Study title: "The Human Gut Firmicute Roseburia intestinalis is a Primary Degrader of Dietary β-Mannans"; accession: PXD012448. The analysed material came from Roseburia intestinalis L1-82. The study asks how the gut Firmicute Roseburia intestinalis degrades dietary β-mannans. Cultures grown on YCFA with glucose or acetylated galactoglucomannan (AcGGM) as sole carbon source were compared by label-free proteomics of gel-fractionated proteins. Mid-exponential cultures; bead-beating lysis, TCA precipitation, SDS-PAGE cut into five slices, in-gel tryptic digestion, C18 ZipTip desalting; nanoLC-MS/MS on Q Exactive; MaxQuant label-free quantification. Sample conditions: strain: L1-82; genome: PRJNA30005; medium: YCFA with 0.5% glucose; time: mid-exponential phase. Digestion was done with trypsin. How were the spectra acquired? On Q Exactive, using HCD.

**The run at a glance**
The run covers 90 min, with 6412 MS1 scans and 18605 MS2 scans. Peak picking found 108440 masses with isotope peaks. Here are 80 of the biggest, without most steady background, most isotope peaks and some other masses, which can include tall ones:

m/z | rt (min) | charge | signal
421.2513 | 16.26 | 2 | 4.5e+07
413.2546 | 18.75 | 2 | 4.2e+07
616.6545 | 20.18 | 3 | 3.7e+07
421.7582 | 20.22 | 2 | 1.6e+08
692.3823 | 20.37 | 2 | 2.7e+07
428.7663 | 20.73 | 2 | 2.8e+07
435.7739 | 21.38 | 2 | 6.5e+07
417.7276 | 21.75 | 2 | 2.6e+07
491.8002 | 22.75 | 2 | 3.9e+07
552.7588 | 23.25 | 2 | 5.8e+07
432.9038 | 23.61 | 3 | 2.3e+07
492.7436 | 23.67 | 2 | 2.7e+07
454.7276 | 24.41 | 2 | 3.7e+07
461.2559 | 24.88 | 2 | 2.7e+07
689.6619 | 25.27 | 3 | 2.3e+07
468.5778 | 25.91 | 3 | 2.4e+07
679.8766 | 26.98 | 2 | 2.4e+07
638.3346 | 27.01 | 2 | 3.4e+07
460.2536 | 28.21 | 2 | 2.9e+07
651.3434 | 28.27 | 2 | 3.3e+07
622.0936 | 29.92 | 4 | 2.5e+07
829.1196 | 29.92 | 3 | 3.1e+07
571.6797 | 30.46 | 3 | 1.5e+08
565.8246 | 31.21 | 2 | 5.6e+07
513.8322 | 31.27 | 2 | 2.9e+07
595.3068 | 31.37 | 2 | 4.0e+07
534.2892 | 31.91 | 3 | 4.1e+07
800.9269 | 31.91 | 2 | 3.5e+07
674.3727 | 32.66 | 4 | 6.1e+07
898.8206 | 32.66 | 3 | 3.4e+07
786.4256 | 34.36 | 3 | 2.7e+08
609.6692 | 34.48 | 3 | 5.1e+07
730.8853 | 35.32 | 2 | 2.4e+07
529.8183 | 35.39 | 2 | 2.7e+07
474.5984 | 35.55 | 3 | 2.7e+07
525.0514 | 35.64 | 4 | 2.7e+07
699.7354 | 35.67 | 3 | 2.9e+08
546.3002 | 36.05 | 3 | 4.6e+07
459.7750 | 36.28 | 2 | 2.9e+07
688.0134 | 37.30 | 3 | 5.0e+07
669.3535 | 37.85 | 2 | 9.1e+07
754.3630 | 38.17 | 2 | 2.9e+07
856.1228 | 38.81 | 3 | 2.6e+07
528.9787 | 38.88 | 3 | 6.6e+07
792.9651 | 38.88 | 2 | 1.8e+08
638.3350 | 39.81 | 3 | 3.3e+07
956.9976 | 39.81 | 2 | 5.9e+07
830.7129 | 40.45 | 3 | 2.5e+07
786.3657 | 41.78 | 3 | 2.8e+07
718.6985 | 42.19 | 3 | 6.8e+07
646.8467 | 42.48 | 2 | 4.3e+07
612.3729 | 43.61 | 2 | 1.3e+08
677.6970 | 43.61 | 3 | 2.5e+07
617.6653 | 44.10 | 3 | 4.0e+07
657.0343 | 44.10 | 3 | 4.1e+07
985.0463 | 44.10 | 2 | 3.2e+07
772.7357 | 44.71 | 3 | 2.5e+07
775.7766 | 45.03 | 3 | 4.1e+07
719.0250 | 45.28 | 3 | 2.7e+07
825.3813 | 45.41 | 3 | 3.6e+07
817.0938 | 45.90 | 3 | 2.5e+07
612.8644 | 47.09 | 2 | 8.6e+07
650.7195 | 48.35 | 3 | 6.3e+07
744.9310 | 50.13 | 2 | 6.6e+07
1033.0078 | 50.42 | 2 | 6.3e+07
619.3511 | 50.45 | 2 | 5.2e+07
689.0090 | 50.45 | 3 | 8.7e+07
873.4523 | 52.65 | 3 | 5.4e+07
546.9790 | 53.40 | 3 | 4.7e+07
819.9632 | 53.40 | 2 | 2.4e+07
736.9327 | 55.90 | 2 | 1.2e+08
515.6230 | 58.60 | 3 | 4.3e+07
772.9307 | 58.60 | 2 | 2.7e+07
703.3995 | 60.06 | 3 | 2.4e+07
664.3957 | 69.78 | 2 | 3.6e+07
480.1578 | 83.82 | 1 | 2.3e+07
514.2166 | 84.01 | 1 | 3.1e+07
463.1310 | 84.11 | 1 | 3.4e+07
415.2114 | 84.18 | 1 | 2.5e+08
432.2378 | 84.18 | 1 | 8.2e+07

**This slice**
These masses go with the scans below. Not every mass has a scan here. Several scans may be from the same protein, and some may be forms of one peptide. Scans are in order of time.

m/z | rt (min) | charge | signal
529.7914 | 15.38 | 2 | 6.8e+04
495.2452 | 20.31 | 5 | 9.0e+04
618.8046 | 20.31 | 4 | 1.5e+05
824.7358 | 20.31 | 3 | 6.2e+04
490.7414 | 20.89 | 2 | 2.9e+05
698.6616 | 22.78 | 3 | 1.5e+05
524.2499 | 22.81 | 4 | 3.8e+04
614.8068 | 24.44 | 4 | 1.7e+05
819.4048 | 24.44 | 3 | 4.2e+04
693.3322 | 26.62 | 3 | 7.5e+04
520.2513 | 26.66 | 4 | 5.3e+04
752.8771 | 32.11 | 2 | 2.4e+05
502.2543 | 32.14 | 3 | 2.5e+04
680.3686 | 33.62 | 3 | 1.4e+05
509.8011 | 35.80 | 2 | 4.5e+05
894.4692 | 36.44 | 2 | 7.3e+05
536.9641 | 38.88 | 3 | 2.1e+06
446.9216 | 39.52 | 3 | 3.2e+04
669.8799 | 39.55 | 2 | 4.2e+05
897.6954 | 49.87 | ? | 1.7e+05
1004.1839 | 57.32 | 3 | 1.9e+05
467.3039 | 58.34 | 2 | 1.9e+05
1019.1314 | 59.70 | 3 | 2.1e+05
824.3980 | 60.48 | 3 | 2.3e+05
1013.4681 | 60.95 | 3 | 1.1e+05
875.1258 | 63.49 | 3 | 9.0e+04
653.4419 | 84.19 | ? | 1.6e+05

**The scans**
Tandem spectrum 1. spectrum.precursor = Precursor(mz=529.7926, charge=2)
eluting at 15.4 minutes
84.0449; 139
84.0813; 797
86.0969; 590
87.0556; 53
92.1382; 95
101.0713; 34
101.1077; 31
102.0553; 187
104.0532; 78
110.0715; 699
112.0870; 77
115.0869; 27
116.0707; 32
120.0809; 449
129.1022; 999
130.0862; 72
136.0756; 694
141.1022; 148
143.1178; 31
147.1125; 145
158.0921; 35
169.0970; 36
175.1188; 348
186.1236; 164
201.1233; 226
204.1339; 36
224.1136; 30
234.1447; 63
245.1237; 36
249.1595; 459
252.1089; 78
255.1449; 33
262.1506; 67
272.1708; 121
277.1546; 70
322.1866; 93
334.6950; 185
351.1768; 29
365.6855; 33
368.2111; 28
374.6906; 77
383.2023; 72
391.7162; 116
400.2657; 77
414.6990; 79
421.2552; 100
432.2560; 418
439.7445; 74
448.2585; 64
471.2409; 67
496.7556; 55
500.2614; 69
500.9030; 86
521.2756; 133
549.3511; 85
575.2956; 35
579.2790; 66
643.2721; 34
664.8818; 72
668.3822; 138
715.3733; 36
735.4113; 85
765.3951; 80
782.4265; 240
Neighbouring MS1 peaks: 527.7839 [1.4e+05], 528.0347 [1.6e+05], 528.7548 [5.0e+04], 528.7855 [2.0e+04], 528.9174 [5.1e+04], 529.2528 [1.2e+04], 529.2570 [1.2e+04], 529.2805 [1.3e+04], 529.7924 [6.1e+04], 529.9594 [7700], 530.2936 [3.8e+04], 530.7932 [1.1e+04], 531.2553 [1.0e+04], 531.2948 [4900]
Possible identities:
1. YLNHVGISR, 99%
Source protein: Cof-like hydrolase (ywpJ, C7GAW6)
Interpreted peaks: 110.07 is immonium H | 136.08 is immonium Y | 86.10 is immonium L/I | 249.16 is a2 | 432.26 is y4 | 175.12 is y1 | 782.43 is y7 | 201.12 is int. IS | 334.70 is y6^2 | 668.38 is y6 | 521.28 is p-NH3^2 | 391.72 is y7^2 | 765.40 is y7-NH3 | 252.11 is int. NH | 112.09 is immonium R-NH3 | 439.74 is y8-NH3^2 | 383.20 is y7-NH3^2 | 277.15 is b2 | 262.15 is y2 | 448.26 is y8^2 | 87.06 is immonium N | 245.12 is y2-NH3 | 158.09 is y1-NH3 | 224.11 is int. NH-CO | 351.18 is int. NHV

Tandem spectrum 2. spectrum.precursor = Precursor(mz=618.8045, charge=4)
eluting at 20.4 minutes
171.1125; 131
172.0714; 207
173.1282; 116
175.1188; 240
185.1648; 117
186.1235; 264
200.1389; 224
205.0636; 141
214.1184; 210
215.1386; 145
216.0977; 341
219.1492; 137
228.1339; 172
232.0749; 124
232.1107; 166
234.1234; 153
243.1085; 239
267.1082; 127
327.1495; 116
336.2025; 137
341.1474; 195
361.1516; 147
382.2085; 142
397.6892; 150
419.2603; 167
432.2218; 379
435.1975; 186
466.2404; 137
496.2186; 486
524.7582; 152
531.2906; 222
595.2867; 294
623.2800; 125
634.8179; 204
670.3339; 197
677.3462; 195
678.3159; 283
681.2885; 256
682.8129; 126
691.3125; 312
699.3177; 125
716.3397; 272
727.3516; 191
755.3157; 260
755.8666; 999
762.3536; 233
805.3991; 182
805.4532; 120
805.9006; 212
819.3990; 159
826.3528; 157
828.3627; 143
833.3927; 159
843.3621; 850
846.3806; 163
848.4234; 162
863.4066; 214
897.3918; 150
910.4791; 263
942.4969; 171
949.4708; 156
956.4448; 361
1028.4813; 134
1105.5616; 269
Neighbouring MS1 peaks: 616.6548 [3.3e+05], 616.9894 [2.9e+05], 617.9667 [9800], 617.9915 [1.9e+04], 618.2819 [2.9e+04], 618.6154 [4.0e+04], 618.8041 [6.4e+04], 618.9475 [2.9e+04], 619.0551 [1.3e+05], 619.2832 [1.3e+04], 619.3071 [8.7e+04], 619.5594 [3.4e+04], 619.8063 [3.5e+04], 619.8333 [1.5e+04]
Possible identities:
1. GVGM[+15.9949]AGLNFVGNAYYHKEESGKK, 99%
Source protein: choloylglycine hydrolase (ROSINTL182_07275, C7GBJ1)
Interpreted peaks: 755.87 is y13^2 | 432.22 is int. GLNF | 716.34 is b8 | 1105.56 is y9 | 186.12 is a3 | 243.11 is int. GNA | 863.41 is b9 | 805.90 is y14^2 M+1 | 214.12 is b3 | 634.82 is y10^2 | 670.33 is y11^2 | 677.35 is y6 | 727.35 is y12^2 | 805.40 is y14^2 | 942.50 is y8 | 419.26 is y4 | 846.38 is b9-NH3 | 361.15 is b4 | 699.32 is b8-NH3

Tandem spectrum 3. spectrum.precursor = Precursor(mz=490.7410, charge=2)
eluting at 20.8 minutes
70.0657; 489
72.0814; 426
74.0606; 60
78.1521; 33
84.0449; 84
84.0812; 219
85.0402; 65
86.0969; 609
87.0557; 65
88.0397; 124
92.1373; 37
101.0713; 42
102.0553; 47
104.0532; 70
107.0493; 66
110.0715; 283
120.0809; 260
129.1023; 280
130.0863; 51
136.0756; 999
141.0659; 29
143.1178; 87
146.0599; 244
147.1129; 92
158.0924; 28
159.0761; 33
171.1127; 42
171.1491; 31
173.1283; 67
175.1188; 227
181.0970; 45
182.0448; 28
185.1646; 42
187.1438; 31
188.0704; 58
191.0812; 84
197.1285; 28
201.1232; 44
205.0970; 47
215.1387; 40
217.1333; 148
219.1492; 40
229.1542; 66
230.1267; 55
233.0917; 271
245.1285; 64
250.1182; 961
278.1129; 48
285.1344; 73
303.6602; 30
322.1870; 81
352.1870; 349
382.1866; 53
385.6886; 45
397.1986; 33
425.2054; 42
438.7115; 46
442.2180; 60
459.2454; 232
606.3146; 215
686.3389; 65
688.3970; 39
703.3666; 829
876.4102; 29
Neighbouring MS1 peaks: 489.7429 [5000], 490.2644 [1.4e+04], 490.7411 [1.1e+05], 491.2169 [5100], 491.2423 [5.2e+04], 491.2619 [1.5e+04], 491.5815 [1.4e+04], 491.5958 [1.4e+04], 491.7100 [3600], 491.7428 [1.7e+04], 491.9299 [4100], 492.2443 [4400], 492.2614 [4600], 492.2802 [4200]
Possible identities:
1. NYPFHFR, 99%
Source protein: choloylglycine hydrolase (ROSINTL182_07275, C7GBJ1)
Interpreted peaks: 136.08 is immonium Y | 250.12 is a2 | 703.37 is y5 | 70.07 is immonium P | 352.19 is y5^2 | 110.07 is immonium H | 120.08 is immonium F | 459.25 is y3 | 175.12 is y1 | 606.31 is y4 | 217.13 is int. PF-CO | 322.19 is y2 | 285.13 is int. FH | 87.06 is a1 | 686.34 is y5-NH3 | 245.13 is int. PF | 442.22 is y3-NH3 | 382.19 is int. PFH | 278.11 is b2 | 425.21 is y6-NH3^2 | 303.66 is y4^2 | 158.09 is y1-NH3

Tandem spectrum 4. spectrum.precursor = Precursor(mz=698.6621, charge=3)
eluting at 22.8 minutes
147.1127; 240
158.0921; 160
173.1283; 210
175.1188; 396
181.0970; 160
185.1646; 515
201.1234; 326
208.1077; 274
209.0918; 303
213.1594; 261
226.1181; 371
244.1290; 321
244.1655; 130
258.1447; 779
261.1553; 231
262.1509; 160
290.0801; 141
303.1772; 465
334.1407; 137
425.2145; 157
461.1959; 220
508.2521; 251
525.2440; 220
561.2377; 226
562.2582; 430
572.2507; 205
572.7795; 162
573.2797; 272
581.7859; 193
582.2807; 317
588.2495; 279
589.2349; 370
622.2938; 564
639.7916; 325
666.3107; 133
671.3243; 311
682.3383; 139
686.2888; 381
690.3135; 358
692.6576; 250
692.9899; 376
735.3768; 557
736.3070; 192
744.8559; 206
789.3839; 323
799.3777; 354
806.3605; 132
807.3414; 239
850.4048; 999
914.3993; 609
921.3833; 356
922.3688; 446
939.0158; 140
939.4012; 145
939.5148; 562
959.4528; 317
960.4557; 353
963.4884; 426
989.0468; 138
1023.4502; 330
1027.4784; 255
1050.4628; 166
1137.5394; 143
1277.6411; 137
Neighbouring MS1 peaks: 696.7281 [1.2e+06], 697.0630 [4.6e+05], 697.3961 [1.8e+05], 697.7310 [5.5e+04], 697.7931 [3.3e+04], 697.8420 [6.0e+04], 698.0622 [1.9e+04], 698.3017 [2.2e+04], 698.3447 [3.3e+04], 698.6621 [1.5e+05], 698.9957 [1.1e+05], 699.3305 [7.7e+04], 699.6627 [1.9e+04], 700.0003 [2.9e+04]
Possible identities:
1. QPENHFADKLDLNM[+15.9949]YSR, 99%
Source protein: choloylglycine hydrolase (ROSINTL182_07275, C7GBJ1)
Interpreted peaks: 850.40 is y7-CH4SO | 914.40 is y7 | 622.29 is y5-CH4SO | 735.38 is y6-CH4SO | 922.37 is b8-NH3 | 963.49 is y8-CH4SO | 175.12 is y1 | 686.29 is y5 | 692.99 is p-NH3^3 | 226.12 is b2 | 589.23 is b5-NH3 | 921.38 is b8-H2O | 799.38 is y6 | 639.79 is b11-NH3^2 | 244.13 is int. DK | 582.28 is b10-NH3^2 | 671.32 is y11^2 | 209.09 is b2-NH3 | 588.25 is b5-H2O | 208.11 is b2-H2O | 1027.48 is y8 | 508.25 is y4-CH4SO | 692.66 is p-H2O^3 | 807.34 is b7-NH3 | 461.20 is b8-H2O^2 | 525.24 is b9-H2O^2 | 744.86 is y12^2 | 572.25 is y4 | 581.79 is b10-H2O^2 | 736.31 is b6-NH3 | 1050.46 is b9-NH3 | 158.09 is y1-NH3 | 262.15 is y2 | 425.21 is y3 | 939.40 is b8 | 334.14 is int. FAD | 1277.64 is y11-CH4SO | 806.36 is b7-H2O
Another precursor seems to contribute: SGILSM[+15.9949]VQGSDGAR [z=2] - 258.14 is b3 | 303.18 is y3 | 562.26 is y6 | 690.31 is y7 | 789.38 is y8 | 1023.45 is y10

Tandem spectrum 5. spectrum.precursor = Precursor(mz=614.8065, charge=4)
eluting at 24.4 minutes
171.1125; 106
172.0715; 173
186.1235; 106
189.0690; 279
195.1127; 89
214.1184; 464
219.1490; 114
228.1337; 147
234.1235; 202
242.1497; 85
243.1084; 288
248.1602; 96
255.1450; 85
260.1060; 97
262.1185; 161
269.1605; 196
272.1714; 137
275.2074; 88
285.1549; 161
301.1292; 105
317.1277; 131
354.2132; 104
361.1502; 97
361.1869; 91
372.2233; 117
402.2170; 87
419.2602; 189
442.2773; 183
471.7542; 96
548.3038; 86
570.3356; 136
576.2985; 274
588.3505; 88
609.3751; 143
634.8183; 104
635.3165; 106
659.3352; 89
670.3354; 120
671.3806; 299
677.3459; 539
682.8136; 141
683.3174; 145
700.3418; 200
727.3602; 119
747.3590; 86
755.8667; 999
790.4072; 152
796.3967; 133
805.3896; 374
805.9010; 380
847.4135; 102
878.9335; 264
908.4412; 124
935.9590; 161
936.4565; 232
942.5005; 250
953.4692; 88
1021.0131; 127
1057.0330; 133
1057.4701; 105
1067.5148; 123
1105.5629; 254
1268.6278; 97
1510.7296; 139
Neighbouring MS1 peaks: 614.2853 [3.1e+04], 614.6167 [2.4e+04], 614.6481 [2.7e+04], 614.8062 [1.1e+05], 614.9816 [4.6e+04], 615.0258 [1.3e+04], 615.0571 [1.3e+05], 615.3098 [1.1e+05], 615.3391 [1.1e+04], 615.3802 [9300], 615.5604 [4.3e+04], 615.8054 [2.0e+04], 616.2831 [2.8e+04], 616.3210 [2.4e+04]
Compared with scan 2, this peptide measures about 15.99 Da lighter. Shared peaks include scan 2's y4, y6, y8, y9, y10^2, y11^2, y12^2 and y13^2. Moved by the same mass: that scan's b8 to 700.34, b9 to 847.41.
Possible identities:
1. GVGMAGLNFVGNAYYHKEESGKK, 99%
Source protein: choloylglycine hydrolase (ROSINTL182_07275, C7GBJ1)
Interpreted peaks: 755.87 is y13^2 | 677.35 is y6 | 214.12 is b3 | 243.11 is int. GNA | 189.07 is int. GM | 878.93 is y15^2 | 1105.56 is y9 | 942.50 is y8 | 936.46 is y16^2 M+1 | 234.12 is int. NF-CO | 700.34 is b8 | 419.26 is y4 | 172.07 is int. GN | 262.12 is int. NF | 285.15 is int. GLN | 935.96 is y16^2 | 228.13 is int. LN | 683.32 is b8-NH3 | 1510.73 is y13 | 796.40 is y14-H2O^2 | 317.13 is int. GMAG | 1021.01 is y18^2 | 670.34 is y11^2 | 727.36 is y12^2 | 186.12 is a3 | 171.11 is int. GL | 635.32 is y10^2 M+1 | 301.13 is int. YH | 634.82 is y10^2 | 847.41 is b9 | 260.11 is int. GMA | 1268.63 is y10 | 471.75 is y8^2 | 361.19 is int. NFV | 659.34 is y6-H2O | 275.21 is y2 | 548.30 is y5 | 747.36 is y13-NH3^2 | 242.15 is int. AGL
Another precursor seems to contribute: KVNFVSDYNVTGEAATK [z=3] - 248.16 is y2 | 576.30 is y6 | 588.35 is b5 | 790.41 is b7 | 953.47 is b8 | 1067.51 is b9

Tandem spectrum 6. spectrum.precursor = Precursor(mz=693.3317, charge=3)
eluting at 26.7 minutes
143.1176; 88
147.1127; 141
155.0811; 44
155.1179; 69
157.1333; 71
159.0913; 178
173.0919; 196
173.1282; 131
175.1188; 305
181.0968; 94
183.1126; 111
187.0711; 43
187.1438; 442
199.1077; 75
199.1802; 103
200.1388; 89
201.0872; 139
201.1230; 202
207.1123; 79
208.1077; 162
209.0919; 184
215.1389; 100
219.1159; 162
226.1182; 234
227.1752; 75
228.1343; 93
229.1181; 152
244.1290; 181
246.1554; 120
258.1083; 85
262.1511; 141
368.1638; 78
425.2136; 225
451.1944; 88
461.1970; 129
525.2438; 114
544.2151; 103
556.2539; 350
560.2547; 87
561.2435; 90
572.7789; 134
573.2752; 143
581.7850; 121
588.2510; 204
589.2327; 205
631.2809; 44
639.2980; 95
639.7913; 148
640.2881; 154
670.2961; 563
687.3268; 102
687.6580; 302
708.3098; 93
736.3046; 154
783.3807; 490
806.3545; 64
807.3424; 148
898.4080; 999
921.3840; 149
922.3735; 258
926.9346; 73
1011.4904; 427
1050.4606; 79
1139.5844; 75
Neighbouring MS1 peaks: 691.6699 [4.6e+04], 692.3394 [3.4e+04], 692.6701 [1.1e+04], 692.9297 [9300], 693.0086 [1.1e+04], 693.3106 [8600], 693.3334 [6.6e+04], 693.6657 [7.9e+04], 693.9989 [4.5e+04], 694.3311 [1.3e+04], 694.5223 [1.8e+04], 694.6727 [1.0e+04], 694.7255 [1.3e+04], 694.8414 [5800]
Relative to scan 4, this peptide measures about 15.99 Da lighter. Shared peaks include that scan's b2, y1, y2 and y3. Shifted by that mass: scan 4's y4 to 556.25, y5 to 670.30, y6 to 783.38, y7 to 898.41, y8 to 1011.49.
Possible identities:
1. QPENHFADKLDLNMYSR, 99%
Source protein: choloylglycine hydrolase (ROSINTL182_07275, C7GBJ1)
Interpreted peaks: 898.41 is y7 | 670.30 is y5 | 783.38 is y6 | 1011.49 is y8 | 556.25 is y4 | 175.12 is y1 | 687.66 is p-NH3^3 | 922.37 is b8-NH3 | 226.12 is b2 | 425.21 is y3 | 589.23 is b5-NH3 | 588.25 is b5-H2O | 201.12 is int. LD-CO | 209.09 is b2-NH3 | 244.13 is int. DK | 208.11 is b2-H2O | 736.30 is b6-NH3 | 640.29 is b11-NH3^2 M+1 | 229.12 is int. LD | 921.38 is b8-H2O | 807.34 is b7-NH3 | 639.79 is b11-NH3^2 | 262.15 is y2 | 461.20 is b8-H2O^2 | 581.79 is b10-H2O^2 | 525.24 is b9-H2O^2 | 687.33 is p-H2O^3 | 639.30 is b11-H2O^2 | 228.13 is int. LN | 200.14 is int. LN-CO | 451.19 is b4-H2O | 1050.46 is b9-NH3 | 368.16 is b6-H2O^2 | 1139.58 is y9 | 926.93 is y15^2 | 806.35 is b7-H2O | 187.07 is int. AD

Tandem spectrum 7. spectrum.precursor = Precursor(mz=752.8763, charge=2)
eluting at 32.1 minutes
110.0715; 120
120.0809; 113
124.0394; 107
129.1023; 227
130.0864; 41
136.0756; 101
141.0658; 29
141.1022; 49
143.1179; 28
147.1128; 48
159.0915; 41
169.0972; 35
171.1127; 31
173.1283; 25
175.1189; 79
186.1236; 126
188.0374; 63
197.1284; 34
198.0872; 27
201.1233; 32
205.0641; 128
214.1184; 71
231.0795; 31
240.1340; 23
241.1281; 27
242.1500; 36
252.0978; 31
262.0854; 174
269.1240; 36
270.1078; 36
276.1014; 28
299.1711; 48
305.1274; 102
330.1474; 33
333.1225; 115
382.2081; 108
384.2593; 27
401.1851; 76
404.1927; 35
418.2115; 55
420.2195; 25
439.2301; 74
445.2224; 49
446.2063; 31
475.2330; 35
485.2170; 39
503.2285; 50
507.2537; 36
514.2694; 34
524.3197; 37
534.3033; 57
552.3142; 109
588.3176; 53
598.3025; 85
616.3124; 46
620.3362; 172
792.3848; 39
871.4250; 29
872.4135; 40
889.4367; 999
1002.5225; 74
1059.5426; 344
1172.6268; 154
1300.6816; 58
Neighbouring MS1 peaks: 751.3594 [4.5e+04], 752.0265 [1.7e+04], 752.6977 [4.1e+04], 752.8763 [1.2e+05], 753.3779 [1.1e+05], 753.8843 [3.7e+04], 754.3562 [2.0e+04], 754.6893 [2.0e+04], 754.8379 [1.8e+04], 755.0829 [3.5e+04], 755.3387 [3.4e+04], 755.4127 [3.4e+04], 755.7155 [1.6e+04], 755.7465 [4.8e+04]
Possible identities:
1. GM[+15.9949]GALGLPGDLSSASR, 99%
Source protein: choloylglycine hydrolase (ROSINTL182_07275, C7GBJ1)
Interpreted peaks: 889.44 is y9 | 1059.54 is y11 | 262.09 is b3 | 620.34 is y6 | 1172.63 is y12 | 205.06 is b2 | 333.12 is b4 | 552.31 is b7-CH4SO | 382.21 is b5-CH4SO | 305.13 is a4 | 598.30 is b7-H2O | 175.12 is y1 | 1002.52 is y10 | 439.23 is b6-CH4SO | 1300.68 is y14 | 418.21 is a5 | 588.32 is a7 | 503.23 is b6 | 445.22 is y9^2 | 299.17 is int. GALG | 616.31 is b7 | 872.41 is y9-NH3 | 792.38 is y8 | 485.22 is b6-H2O | 507.25 is y5 | 270.11 is int. PGD | 242.15 is int. GAL | 269.12 is b4-CH4SO | 475.23 is a6 | 201.12 is int. LS | 446.21 is b5 | 171.11 is int. LG | 141.07 is b2-CH4SO | 871.43 is y9-H2O | 143.12 is int. LG-CO | 276.10 is int. M[+15.9949]GA | 198.09 is b3-CH4SO | 420.22 is y4 | 173.13 is int. LS-CO

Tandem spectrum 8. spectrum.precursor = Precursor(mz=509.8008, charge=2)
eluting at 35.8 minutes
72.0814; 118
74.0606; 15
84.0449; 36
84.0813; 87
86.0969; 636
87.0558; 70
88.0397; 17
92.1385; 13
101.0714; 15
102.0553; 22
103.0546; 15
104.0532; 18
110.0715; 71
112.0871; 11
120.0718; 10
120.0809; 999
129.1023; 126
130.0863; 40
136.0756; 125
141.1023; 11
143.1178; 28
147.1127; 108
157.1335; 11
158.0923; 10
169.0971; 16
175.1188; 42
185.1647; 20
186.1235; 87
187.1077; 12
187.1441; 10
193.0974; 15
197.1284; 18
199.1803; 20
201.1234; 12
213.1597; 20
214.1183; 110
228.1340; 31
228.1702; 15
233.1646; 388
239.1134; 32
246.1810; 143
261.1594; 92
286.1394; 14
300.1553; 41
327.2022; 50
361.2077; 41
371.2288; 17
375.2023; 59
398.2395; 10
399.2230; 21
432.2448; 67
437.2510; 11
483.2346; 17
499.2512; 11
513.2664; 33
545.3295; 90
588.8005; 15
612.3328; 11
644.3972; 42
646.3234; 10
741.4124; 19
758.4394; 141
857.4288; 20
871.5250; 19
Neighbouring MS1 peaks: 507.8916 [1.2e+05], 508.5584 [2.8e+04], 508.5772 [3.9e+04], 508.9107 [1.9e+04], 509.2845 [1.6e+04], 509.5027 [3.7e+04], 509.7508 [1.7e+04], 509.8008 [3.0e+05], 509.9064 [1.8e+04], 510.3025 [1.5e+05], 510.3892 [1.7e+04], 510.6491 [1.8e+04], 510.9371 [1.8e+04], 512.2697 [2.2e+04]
Possible identities:
1. FLNVIADVK, 99%
Source protein: Cyclic-di-AMP phosphodiesterase GdpP (gdpP_1, C7G900)
Interpreted peaks: 120.08 is immonium F | 86.10 is immonium L/I | 233.16 is a2 | 246.18 is y2 | 758.44 is y7 | 129.10 is y1-H2O | 72.08 is immonium V | 214.12 is int. NV | 147.11 is y1 | 261.16 is b2 | 545.33 is y5 | 84.08 is immonium K-NH3 | 186.12 is int. NV-CO | 87.06 is immonium N | 432.24 is y4 | 375.20 is b3 | 327.20 is int. LNV | 644.40 is y6 | 300.16 is int. IAD | 361.21 is y3 | 130.09 is y1-NH3 | 228.13 is int. LN | 399.22 is int. VIAD | 213.16 is int. VI | 185.16 is int. VI-CO | 741.41 is y7-NH3 | 871.53 is y8 | 88.04 is immonium D | 228.17 is y2-H2O | 286.14 is int. ADV | 398.24 is int. NVIA

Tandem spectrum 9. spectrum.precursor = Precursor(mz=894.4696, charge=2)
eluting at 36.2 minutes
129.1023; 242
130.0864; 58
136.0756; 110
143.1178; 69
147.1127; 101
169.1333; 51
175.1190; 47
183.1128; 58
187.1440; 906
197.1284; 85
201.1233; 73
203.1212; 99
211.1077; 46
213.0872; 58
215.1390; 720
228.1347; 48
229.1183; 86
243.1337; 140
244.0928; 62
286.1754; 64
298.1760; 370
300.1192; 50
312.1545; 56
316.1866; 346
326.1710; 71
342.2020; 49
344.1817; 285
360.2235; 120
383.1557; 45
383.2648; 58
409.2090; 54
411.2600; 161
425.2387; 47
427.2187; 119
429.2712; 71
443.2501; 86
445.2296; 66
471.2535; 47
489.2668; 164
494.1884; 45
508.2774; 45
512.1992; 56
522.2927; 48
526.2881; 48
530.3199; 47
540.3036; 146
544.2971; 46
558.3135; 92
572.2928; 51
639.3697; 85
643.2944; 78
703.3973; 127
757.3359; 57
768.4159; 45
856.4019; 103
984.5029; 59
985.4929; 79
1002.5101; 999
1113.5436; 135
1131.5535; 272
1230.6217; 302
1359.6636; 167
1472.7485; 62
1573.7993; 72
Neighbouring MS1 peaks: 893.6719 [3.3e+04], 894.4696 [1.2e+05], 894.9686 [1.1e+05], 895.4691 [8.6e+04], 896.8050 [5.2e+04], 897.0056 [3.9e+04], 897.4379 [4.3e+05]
Possible identities:
1. ETLDLGELNVSGIDRR at M+1, 25%
2. GLSDLFLGAQTLYAYR, 10%
Interpreted peaks, taking the likeliest candidate: 316.19 is a3 | 344.18 is b3 | 985.49 is b9 | 326.17 is b3-H2O | 213.09 is b2-H2O | 572.29 is b5 | 175.12 is y1 | 544.30 is a5

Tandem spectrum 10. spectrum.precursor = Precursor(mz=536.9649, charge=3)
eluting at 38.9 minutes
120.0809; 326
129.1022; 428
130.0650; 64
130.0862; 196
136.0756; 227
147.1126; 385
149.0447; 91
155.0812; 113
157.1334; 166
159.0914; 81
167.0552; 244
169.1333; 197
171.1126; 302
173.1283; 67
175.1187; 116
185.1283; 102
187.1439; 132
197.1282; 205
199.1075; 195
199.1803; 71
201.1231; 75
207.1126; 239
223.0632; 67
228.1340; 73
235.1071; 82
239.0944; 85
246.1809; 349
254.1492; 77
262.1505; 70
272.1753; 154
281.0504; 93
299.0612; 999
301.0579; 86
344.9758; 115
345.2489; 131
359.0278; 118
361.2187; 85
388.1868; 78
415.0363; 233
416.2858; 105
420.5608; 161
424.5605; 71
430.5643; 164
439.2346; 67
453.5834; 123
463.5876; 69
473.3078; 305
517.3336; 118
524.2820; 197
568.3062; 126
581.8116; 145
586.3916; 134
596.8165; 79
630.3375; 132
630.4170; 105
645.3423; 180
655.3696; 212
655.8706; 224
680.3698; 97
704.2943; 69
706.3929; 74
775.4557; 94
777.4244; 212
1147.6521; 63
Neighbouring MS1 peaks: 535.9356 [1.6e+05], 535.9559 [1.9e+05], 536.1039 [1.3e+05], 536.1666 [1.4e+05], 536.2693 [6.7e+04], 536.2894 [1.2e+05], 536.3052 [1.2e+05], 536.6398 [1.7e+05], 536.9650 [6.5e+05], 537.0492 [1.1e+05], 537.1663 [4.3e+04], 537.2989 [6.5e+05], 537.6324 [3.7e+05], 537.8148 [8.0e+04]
Possible identities:
1. VKAIYDSEISNITR, 30%
2. LSLSVELGDHPVDVK at M+1, 10%
Source protein: Helicase C-terminal domain-containing protein (RIL182_02502, A0AAQ2UBV2), if the peptide is right
Interpreted peaks, taking the likeliest candidate: 136.08 is immonium Y | 777.42 is b7 | 175.12 is y1

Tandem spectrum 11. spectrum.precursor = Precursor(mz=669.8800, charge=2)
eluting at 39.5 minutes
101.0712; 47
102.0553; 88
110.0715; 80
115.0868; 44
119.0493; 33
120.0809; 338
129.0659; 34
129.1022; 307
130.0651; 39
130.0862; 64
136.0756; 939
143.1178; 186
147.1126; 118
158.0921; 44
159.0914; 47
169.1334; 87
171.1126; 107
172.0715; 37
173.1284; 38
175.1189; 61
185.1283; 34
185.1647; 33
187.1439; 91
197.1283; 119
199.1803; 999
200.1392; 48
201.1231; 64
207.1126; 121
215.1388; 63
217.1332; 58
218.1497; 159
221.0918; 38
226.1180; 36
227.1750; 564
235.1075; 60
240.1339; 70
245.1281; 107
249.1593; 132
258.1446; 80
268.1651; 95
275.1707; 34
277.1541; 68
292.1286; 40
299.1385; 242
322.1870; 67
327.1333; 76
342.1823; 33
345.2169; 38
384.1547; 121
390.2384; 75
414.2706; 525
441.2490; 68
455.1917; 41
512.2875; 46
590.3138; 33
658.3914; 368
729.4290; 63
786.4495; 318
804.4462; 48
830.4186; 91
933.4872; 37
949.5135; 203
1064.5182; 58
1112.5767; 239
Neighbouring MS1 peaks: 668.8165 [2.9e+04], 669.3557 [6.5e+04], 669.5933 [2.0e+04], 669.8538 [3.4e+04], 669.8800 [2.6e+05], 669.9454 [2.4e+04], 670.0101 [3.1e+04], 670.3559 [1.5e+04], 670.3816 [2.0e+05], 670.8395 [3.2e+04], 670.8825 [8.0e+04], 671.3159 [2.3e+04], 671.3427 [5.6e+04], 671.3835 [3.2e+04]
Possible identities:
1. IIYYGAPFPVAK, 99%
Source protein: Cof-like hydrolase (ywpJ, C7GAW6)
Interpreted peaks: 199.18 is a2 | 136.08 is immonium Y | 227.18 is b2 | 414.27 is y4 | 658.39 is y6 | 120.08 is immonium F | 786.45 is y8 | 129.10 is y1-H2O | 299.14 is int. YY-CO | 1112.58 is y10 | 949.51 is y9 | 143.12 is int. VA-CO | 218.15 is y2 | 249.16 is int. IY-CO | 384.15 is int. YYG | 197.13 is int. PV | 147.11 is y1 | 245.13 is int. PF | 171.11 is int. VA | 268.17 is int. PVA | 169.13 is int. PV-CO | 327.13 is int. YY | 390.24 is b3 | 441.25 is int. PFPV | 277.15 is int. IY | 130.09 is y1-NH3 | 201.12 is y2-NH3 | 729.43 is y7 | 217.13 is int. PF-CO | 200.14 is y2-H2O | 101.07 is int. GA-CO | 512.29 is int. PFPVA | 455.19 is int. YYGA | 292.13 is int. YGA | 221.09 is int. YG | 226.12 is int. GAP | 129.07 is int. GA | 342.18 is int. PFP

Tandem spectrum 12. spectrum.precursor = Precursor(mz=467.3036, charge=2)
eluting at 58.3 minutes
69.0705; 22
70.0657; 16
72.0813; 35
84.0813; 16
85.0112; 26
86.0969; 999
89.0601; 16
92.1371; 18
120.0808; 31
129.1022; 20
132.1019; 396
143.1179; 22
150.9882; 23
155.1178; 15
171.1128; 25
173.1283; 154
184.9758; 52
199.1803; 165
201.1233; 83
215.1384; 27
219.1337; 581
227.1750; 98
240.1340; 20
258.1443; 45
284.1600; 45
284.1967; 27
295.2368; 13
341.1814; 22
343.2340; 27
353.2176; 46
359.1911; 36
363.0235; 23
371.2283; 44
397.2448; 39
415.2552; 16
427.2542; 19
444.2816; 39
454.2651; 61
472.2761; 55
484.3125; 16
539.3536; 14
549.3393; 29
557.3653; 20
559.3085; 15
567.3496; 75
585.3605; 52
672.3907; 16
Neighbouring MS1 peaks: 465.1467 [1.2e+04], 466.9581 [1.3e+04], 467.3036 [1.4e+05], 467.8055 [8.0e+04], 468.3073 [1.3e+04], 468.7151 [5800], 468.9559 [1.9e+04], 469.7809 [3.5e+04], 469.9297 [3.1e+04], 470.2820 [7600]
Possible identities: no peptide assigned

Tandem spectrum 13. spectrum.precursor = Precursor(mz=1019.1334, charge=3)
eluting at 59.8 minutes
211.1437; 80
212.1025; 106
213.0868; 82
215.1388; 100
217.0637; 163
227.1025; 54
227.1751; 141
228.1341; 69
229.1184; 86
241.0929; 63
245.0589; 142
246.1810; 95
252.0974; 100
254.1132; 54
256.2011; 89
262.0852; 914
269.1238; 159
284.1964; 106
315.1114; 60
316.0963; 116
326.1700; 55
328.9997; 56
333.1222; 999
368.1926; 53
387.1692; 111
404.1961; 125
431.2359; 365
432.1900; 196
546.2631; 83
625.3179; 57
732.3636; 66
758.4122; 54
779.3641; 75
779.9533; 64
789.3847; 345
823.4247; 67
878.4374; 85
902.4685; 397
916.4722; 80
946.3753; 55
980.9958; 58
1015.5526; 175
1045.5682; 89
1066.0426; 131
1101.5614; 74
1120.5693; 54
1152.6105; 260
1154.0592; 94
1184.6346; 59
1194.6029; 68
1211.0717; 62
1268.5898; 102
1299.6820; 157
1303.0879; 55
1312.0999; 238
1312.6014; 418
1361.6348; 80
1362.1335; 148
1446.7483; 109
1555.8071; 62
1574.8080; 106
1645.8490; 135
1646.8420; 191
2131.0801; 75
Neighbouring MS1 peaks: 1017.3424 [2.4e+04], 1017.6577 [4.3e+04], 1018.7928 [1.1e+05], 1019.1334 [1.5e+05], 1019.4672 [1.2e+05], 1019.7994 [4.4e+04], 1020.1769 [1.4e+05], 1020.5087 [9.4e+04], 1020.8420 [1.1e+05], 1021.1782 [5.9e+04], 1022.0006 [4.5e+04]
Possible identities:
1. M[+15.9949]NAVSDDSEEESVAQFFHILGSVDQQR at M+1, 99%
Source protein: choloylglycine hydrolase (ROSINTL182_07275, C7GBJ1)
Interpreted peaks: 333.12 is b3 | 262.09 is b2 | 1312.60 is y23^2 M+1 | 902.47 is y8 | 431.24 is y3 | 789.38 is y7 | 1152.61 is y10 | 1312.10 is y23^2 | 432.19 is b4 | 1646.84 is y14 M+1 | 1015.55 is y9 | 269.12 is b3-CH4SO | 1299.68 is y11 | 1362.13 is y24^2 M+1 | 245.06 is b2-NH3 | 227.18 is int. IL | 1645.85 is y14 | 404.20 is a4 | 316.10 is b3-NH3 | 1446.75 is y12 | 1574.81 is y13 | 284.20 is int. ILG | 1268.59 is y22^2 | 546.26 is y4 | 916.47 is y16^2 | 1361.63 is y24^2 | 823.42 is y14^2 | 732.36 is y6 | 1211.07 is y21^2 | 315.11 is b3-H2O | 981.00 is y17^2 | 1303.09 is y23-H2O^2 | 368.19 is b4-CH4SO

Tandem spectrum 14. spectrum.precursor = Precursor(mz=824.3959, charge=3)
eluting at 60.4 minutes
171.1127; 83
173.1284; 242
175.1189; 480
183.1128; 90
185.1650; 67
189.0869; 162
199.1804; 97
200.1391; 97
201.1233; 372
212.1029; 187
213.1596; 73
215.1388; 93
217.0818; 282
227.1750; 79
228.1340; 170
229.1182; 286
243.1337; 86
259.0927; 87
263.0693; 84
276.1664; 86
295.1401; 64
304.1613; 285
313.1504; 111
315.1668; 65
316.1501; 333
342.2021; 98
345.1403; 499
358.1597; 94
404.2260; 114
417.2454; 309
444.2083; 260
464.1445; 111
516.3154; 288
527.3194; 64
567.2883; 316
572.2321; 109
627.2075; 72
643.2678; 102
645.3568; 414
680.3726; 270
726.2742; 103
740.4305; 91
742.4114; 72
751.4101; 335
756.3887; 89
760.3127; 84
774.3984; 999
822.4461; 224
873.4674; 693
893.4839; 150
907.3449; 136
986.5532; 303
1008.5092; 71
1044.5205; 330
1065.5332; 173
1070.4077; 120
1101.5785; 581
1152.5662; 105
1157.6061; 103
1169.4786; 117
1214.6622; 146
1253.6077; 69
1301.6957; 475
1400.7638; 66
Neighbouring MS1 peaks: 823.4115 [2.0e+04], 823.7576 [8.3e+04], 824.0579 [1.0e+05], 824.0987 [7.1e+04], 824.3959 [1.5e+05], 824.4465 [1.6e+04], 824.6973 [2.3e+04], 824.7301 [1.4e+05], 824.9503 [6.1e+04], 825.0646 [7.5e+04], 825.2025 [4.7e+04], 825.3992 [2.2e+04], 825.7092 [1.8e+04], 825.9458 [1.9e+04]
Possible identities: none found

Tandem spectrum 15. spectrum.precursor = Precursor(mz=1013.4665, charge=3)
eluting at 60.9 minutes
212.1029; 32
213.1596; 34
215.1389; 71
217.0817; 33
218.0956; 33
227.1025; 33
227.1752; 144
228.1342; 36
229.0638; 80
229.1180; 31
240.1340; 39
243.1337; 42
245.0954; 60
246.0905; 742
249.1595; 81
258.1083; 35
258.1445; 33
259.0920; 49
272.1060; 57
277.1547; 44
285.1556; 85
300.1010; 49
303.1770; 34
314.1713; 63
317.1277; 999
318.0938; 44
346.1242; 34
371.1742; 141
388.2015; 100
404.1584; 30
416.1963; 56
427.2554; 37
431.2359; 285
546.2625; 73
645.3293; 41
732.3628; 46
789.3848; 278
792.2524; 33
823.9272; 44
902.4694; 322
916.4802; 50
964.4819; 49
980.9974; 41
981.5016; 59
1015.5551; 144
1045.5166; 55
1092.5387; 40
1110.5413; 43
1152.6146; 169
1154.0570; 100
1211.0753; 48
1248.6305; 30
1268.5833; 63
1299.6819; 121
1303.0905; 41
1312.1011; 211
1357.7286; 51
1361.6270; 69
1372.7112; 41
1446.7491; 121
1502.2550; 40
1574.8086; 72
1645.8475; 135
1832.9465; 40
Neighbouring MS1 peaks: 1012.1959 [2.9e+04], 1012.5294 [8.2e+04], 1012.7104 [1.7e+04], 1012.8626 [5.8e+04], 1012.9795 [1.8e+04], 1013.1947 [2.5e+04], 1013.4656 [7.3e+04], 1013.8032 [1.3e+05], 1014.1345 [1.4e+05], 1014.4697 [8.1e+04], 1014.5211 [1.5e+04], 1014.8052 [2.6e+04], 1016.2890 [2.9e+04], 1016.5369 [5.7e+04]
Possible identities:
1. MNAVSDDSEEESVAQFFHILGSVDQQR, 99%
Source protein: choloylglycine hydrolase (ROSINTL182_07275, C7GBJ1)
Interpreted peaks: 317.13 is b3 | 246.09 is b2 | 902.47 is y8 | 431.24 is y3 | 789.38 is y7 | 1312.10 is y23^2 | 1152.61 is y10 | 227.18 is int. IL | 1015.56 is y9 | 1645.85 is y14 | 1446.75 is y12 | 1299.68 is y11 | 388.20 is a4 | 285.16 is int. NAV | 229.06 is b2-NH3 | 546.26 is y4 | 1574.81 is y13 | 1361.63 is y24^2 | 1268.58 is y22^2 | 981.50 is y17^2 M+1 | 416.20 is b4 | 1045.52 is y18^2 | 916.48 is y16^2 | 300.10 is b3-NH3 | 259.09 is int. EE | 1211.08 is y21^2 | 732.36 is y6 | 318.09 is int. SDD | 645.33 is y5 | 1303.09 is y23-H2O^2 | 981.00 is y17^2 | 240.13 is int. AVS-H2O | 346.12 is int. SEE | 303.18 is y2 | 258.14 is int. AVS | 218.10 is a2 | 217.08 is int. SE

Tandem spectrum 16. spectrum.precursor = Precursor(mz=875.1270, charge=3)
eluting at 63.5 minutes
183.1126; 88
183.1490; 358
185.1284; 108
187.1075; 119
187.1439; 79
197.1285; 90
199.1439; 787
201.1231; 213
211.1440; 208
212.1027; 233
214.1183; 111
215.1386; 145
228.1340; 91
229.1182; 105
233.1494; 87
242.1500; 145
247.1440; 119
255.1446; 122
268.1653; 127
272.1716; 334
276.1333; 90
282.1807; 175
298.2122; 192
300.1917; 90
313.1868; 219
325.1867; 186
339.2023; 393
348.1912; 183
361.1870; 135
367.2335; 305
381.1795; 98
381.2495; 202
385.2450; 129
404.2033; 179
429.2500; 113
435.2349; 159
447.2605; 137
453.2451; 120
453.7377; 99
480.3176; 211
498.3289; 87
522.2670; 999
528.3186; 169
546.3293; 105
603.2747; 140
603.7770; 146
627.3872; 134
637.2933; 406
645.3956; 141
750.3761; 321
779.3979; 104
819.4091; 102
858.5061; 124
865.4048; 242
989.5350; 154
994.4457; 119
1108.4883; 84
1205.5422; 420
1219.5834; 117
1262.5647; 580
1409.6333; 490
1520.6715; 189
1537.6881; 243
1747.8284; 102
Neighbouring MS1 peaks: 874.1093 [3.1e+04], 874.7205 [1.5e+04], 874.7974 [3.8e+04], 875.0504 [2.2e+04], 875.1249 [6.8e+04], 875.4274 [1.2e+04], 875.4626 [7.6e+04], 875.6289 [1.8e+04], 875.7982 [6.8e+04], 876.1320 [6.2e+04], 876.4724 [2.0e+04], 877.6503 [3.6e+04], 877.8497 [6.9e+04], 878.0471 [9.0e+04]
Possible identities: unassigned

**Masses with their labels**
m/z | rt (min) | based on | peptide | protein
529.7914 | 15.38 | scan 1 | YLNHVGISR | ywpJ
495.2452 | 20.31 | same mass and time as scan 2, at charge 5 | GVGM[+15.9949]AGLNFVGNAYYHKEESGKK | choloylglycine hydrolase (C7GBJ1)
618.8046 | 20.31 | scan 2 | GVGM[+15.9949]AGLNFVGNAYYHKEESGKK | choloylglycine hydrolase (C7GBJ1)
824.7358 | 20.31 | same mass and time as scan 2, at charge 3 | GVGM[+15.9949]AGLNFVGNAYYHKEESGKK | choloylglycine hydrolase (C7GBJ1)
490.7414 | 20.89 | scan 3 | NYPFHFR | choloylglycine hydrolase (C7GBJ1)
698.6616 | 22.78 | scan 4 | QPENHFADKLDLNM[+15.9949]YSR | choloylglycine hydrolase (C7GBJ1)
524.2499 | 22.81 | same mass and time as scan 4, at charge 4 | QPENHFADKLDLNM[+15.9949]YSR | choloylglycine hydrolase (C7GBJ1)
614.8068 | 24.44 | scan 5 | GVGMAGLNFVGNAYYHKEESGKK | choloylglycine hydrolase (C7GBJ1)
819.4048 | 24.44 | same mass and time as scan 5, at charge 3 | GVGMAGLNFVGNAYYHKEESGKK | choloylglycine hydrolase (C7GBJ1)
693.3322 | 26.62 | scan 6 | QPENHFADKLDLNMYSR | choloylglycine hydrolase (C7GBJ1)
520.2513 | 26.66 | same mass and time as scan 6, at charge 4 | QPENHFADKLDLNMYSR | choloylglycine hydrolase (C7GBJ1)
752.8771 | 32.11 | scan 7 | GM[+15.9949]GALGLPGDLSSASR | choloylglycine hydrolase (C7GBJ1)
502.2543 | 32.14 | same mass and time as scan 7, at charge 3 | GM[+15.9949]GALGLPGDLSSASR | choloylglycine hydrolase (C7GBJ1)
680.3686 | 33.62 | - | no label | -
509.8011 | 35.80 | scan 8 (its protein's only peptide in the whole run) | FLNVIADVK | Cyclic-di-AMP phosphodiesterase GdpP (C7G900) (rests on one peptide)
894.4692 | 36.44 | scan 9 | ETLDLGELNVSGIDRR at M+1 (only a guess) | -
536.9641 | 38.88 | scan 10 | VKAIYDSEISNITR (only a guess) | Helicase C-terminal domain-containing protein (A0AAQ2UBV2), if the peptide is right
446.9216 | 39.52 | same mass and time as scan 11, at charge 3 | IIYYGAPFPVAK | ywpJ
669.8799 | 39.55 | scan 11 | IIYYGAPFPVAK | ywpJ
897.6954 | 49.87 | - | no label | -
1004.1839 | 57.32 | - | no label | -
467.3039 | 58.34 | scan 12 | no label | -
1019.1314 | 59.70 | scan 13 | M[+15.9949]NAVSDDSEEESVAQFFHILGSVDQQR at M+1 | choloylglycine hydrolase (C7GBJ1)
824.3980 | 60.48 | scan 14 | no label | -
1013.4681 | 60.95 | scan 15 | MNAVSDDSEEESVAQFFHILGSVDQQR | choloylglycine hydrolase (C7GBJ1)
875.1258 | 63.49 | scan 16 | no label | -
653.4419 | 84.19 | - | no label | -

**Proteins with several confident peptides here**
- Scans 1 and 11: 2 peptides of Cof-like hydrolase (ywpJ, C7GAW6). These scans cover residues 155-166 and 206-214 of its 276 residues.
- Scans 2, 3, 4, 5, 6, 7, 13 and 15: 5 peptides of choloylglycine hydrolase (ROSINTL182_07275, C7GBJ1). These scans cover residues 38-44, 76-98, 195-227 and 236-262 of its 328 residues.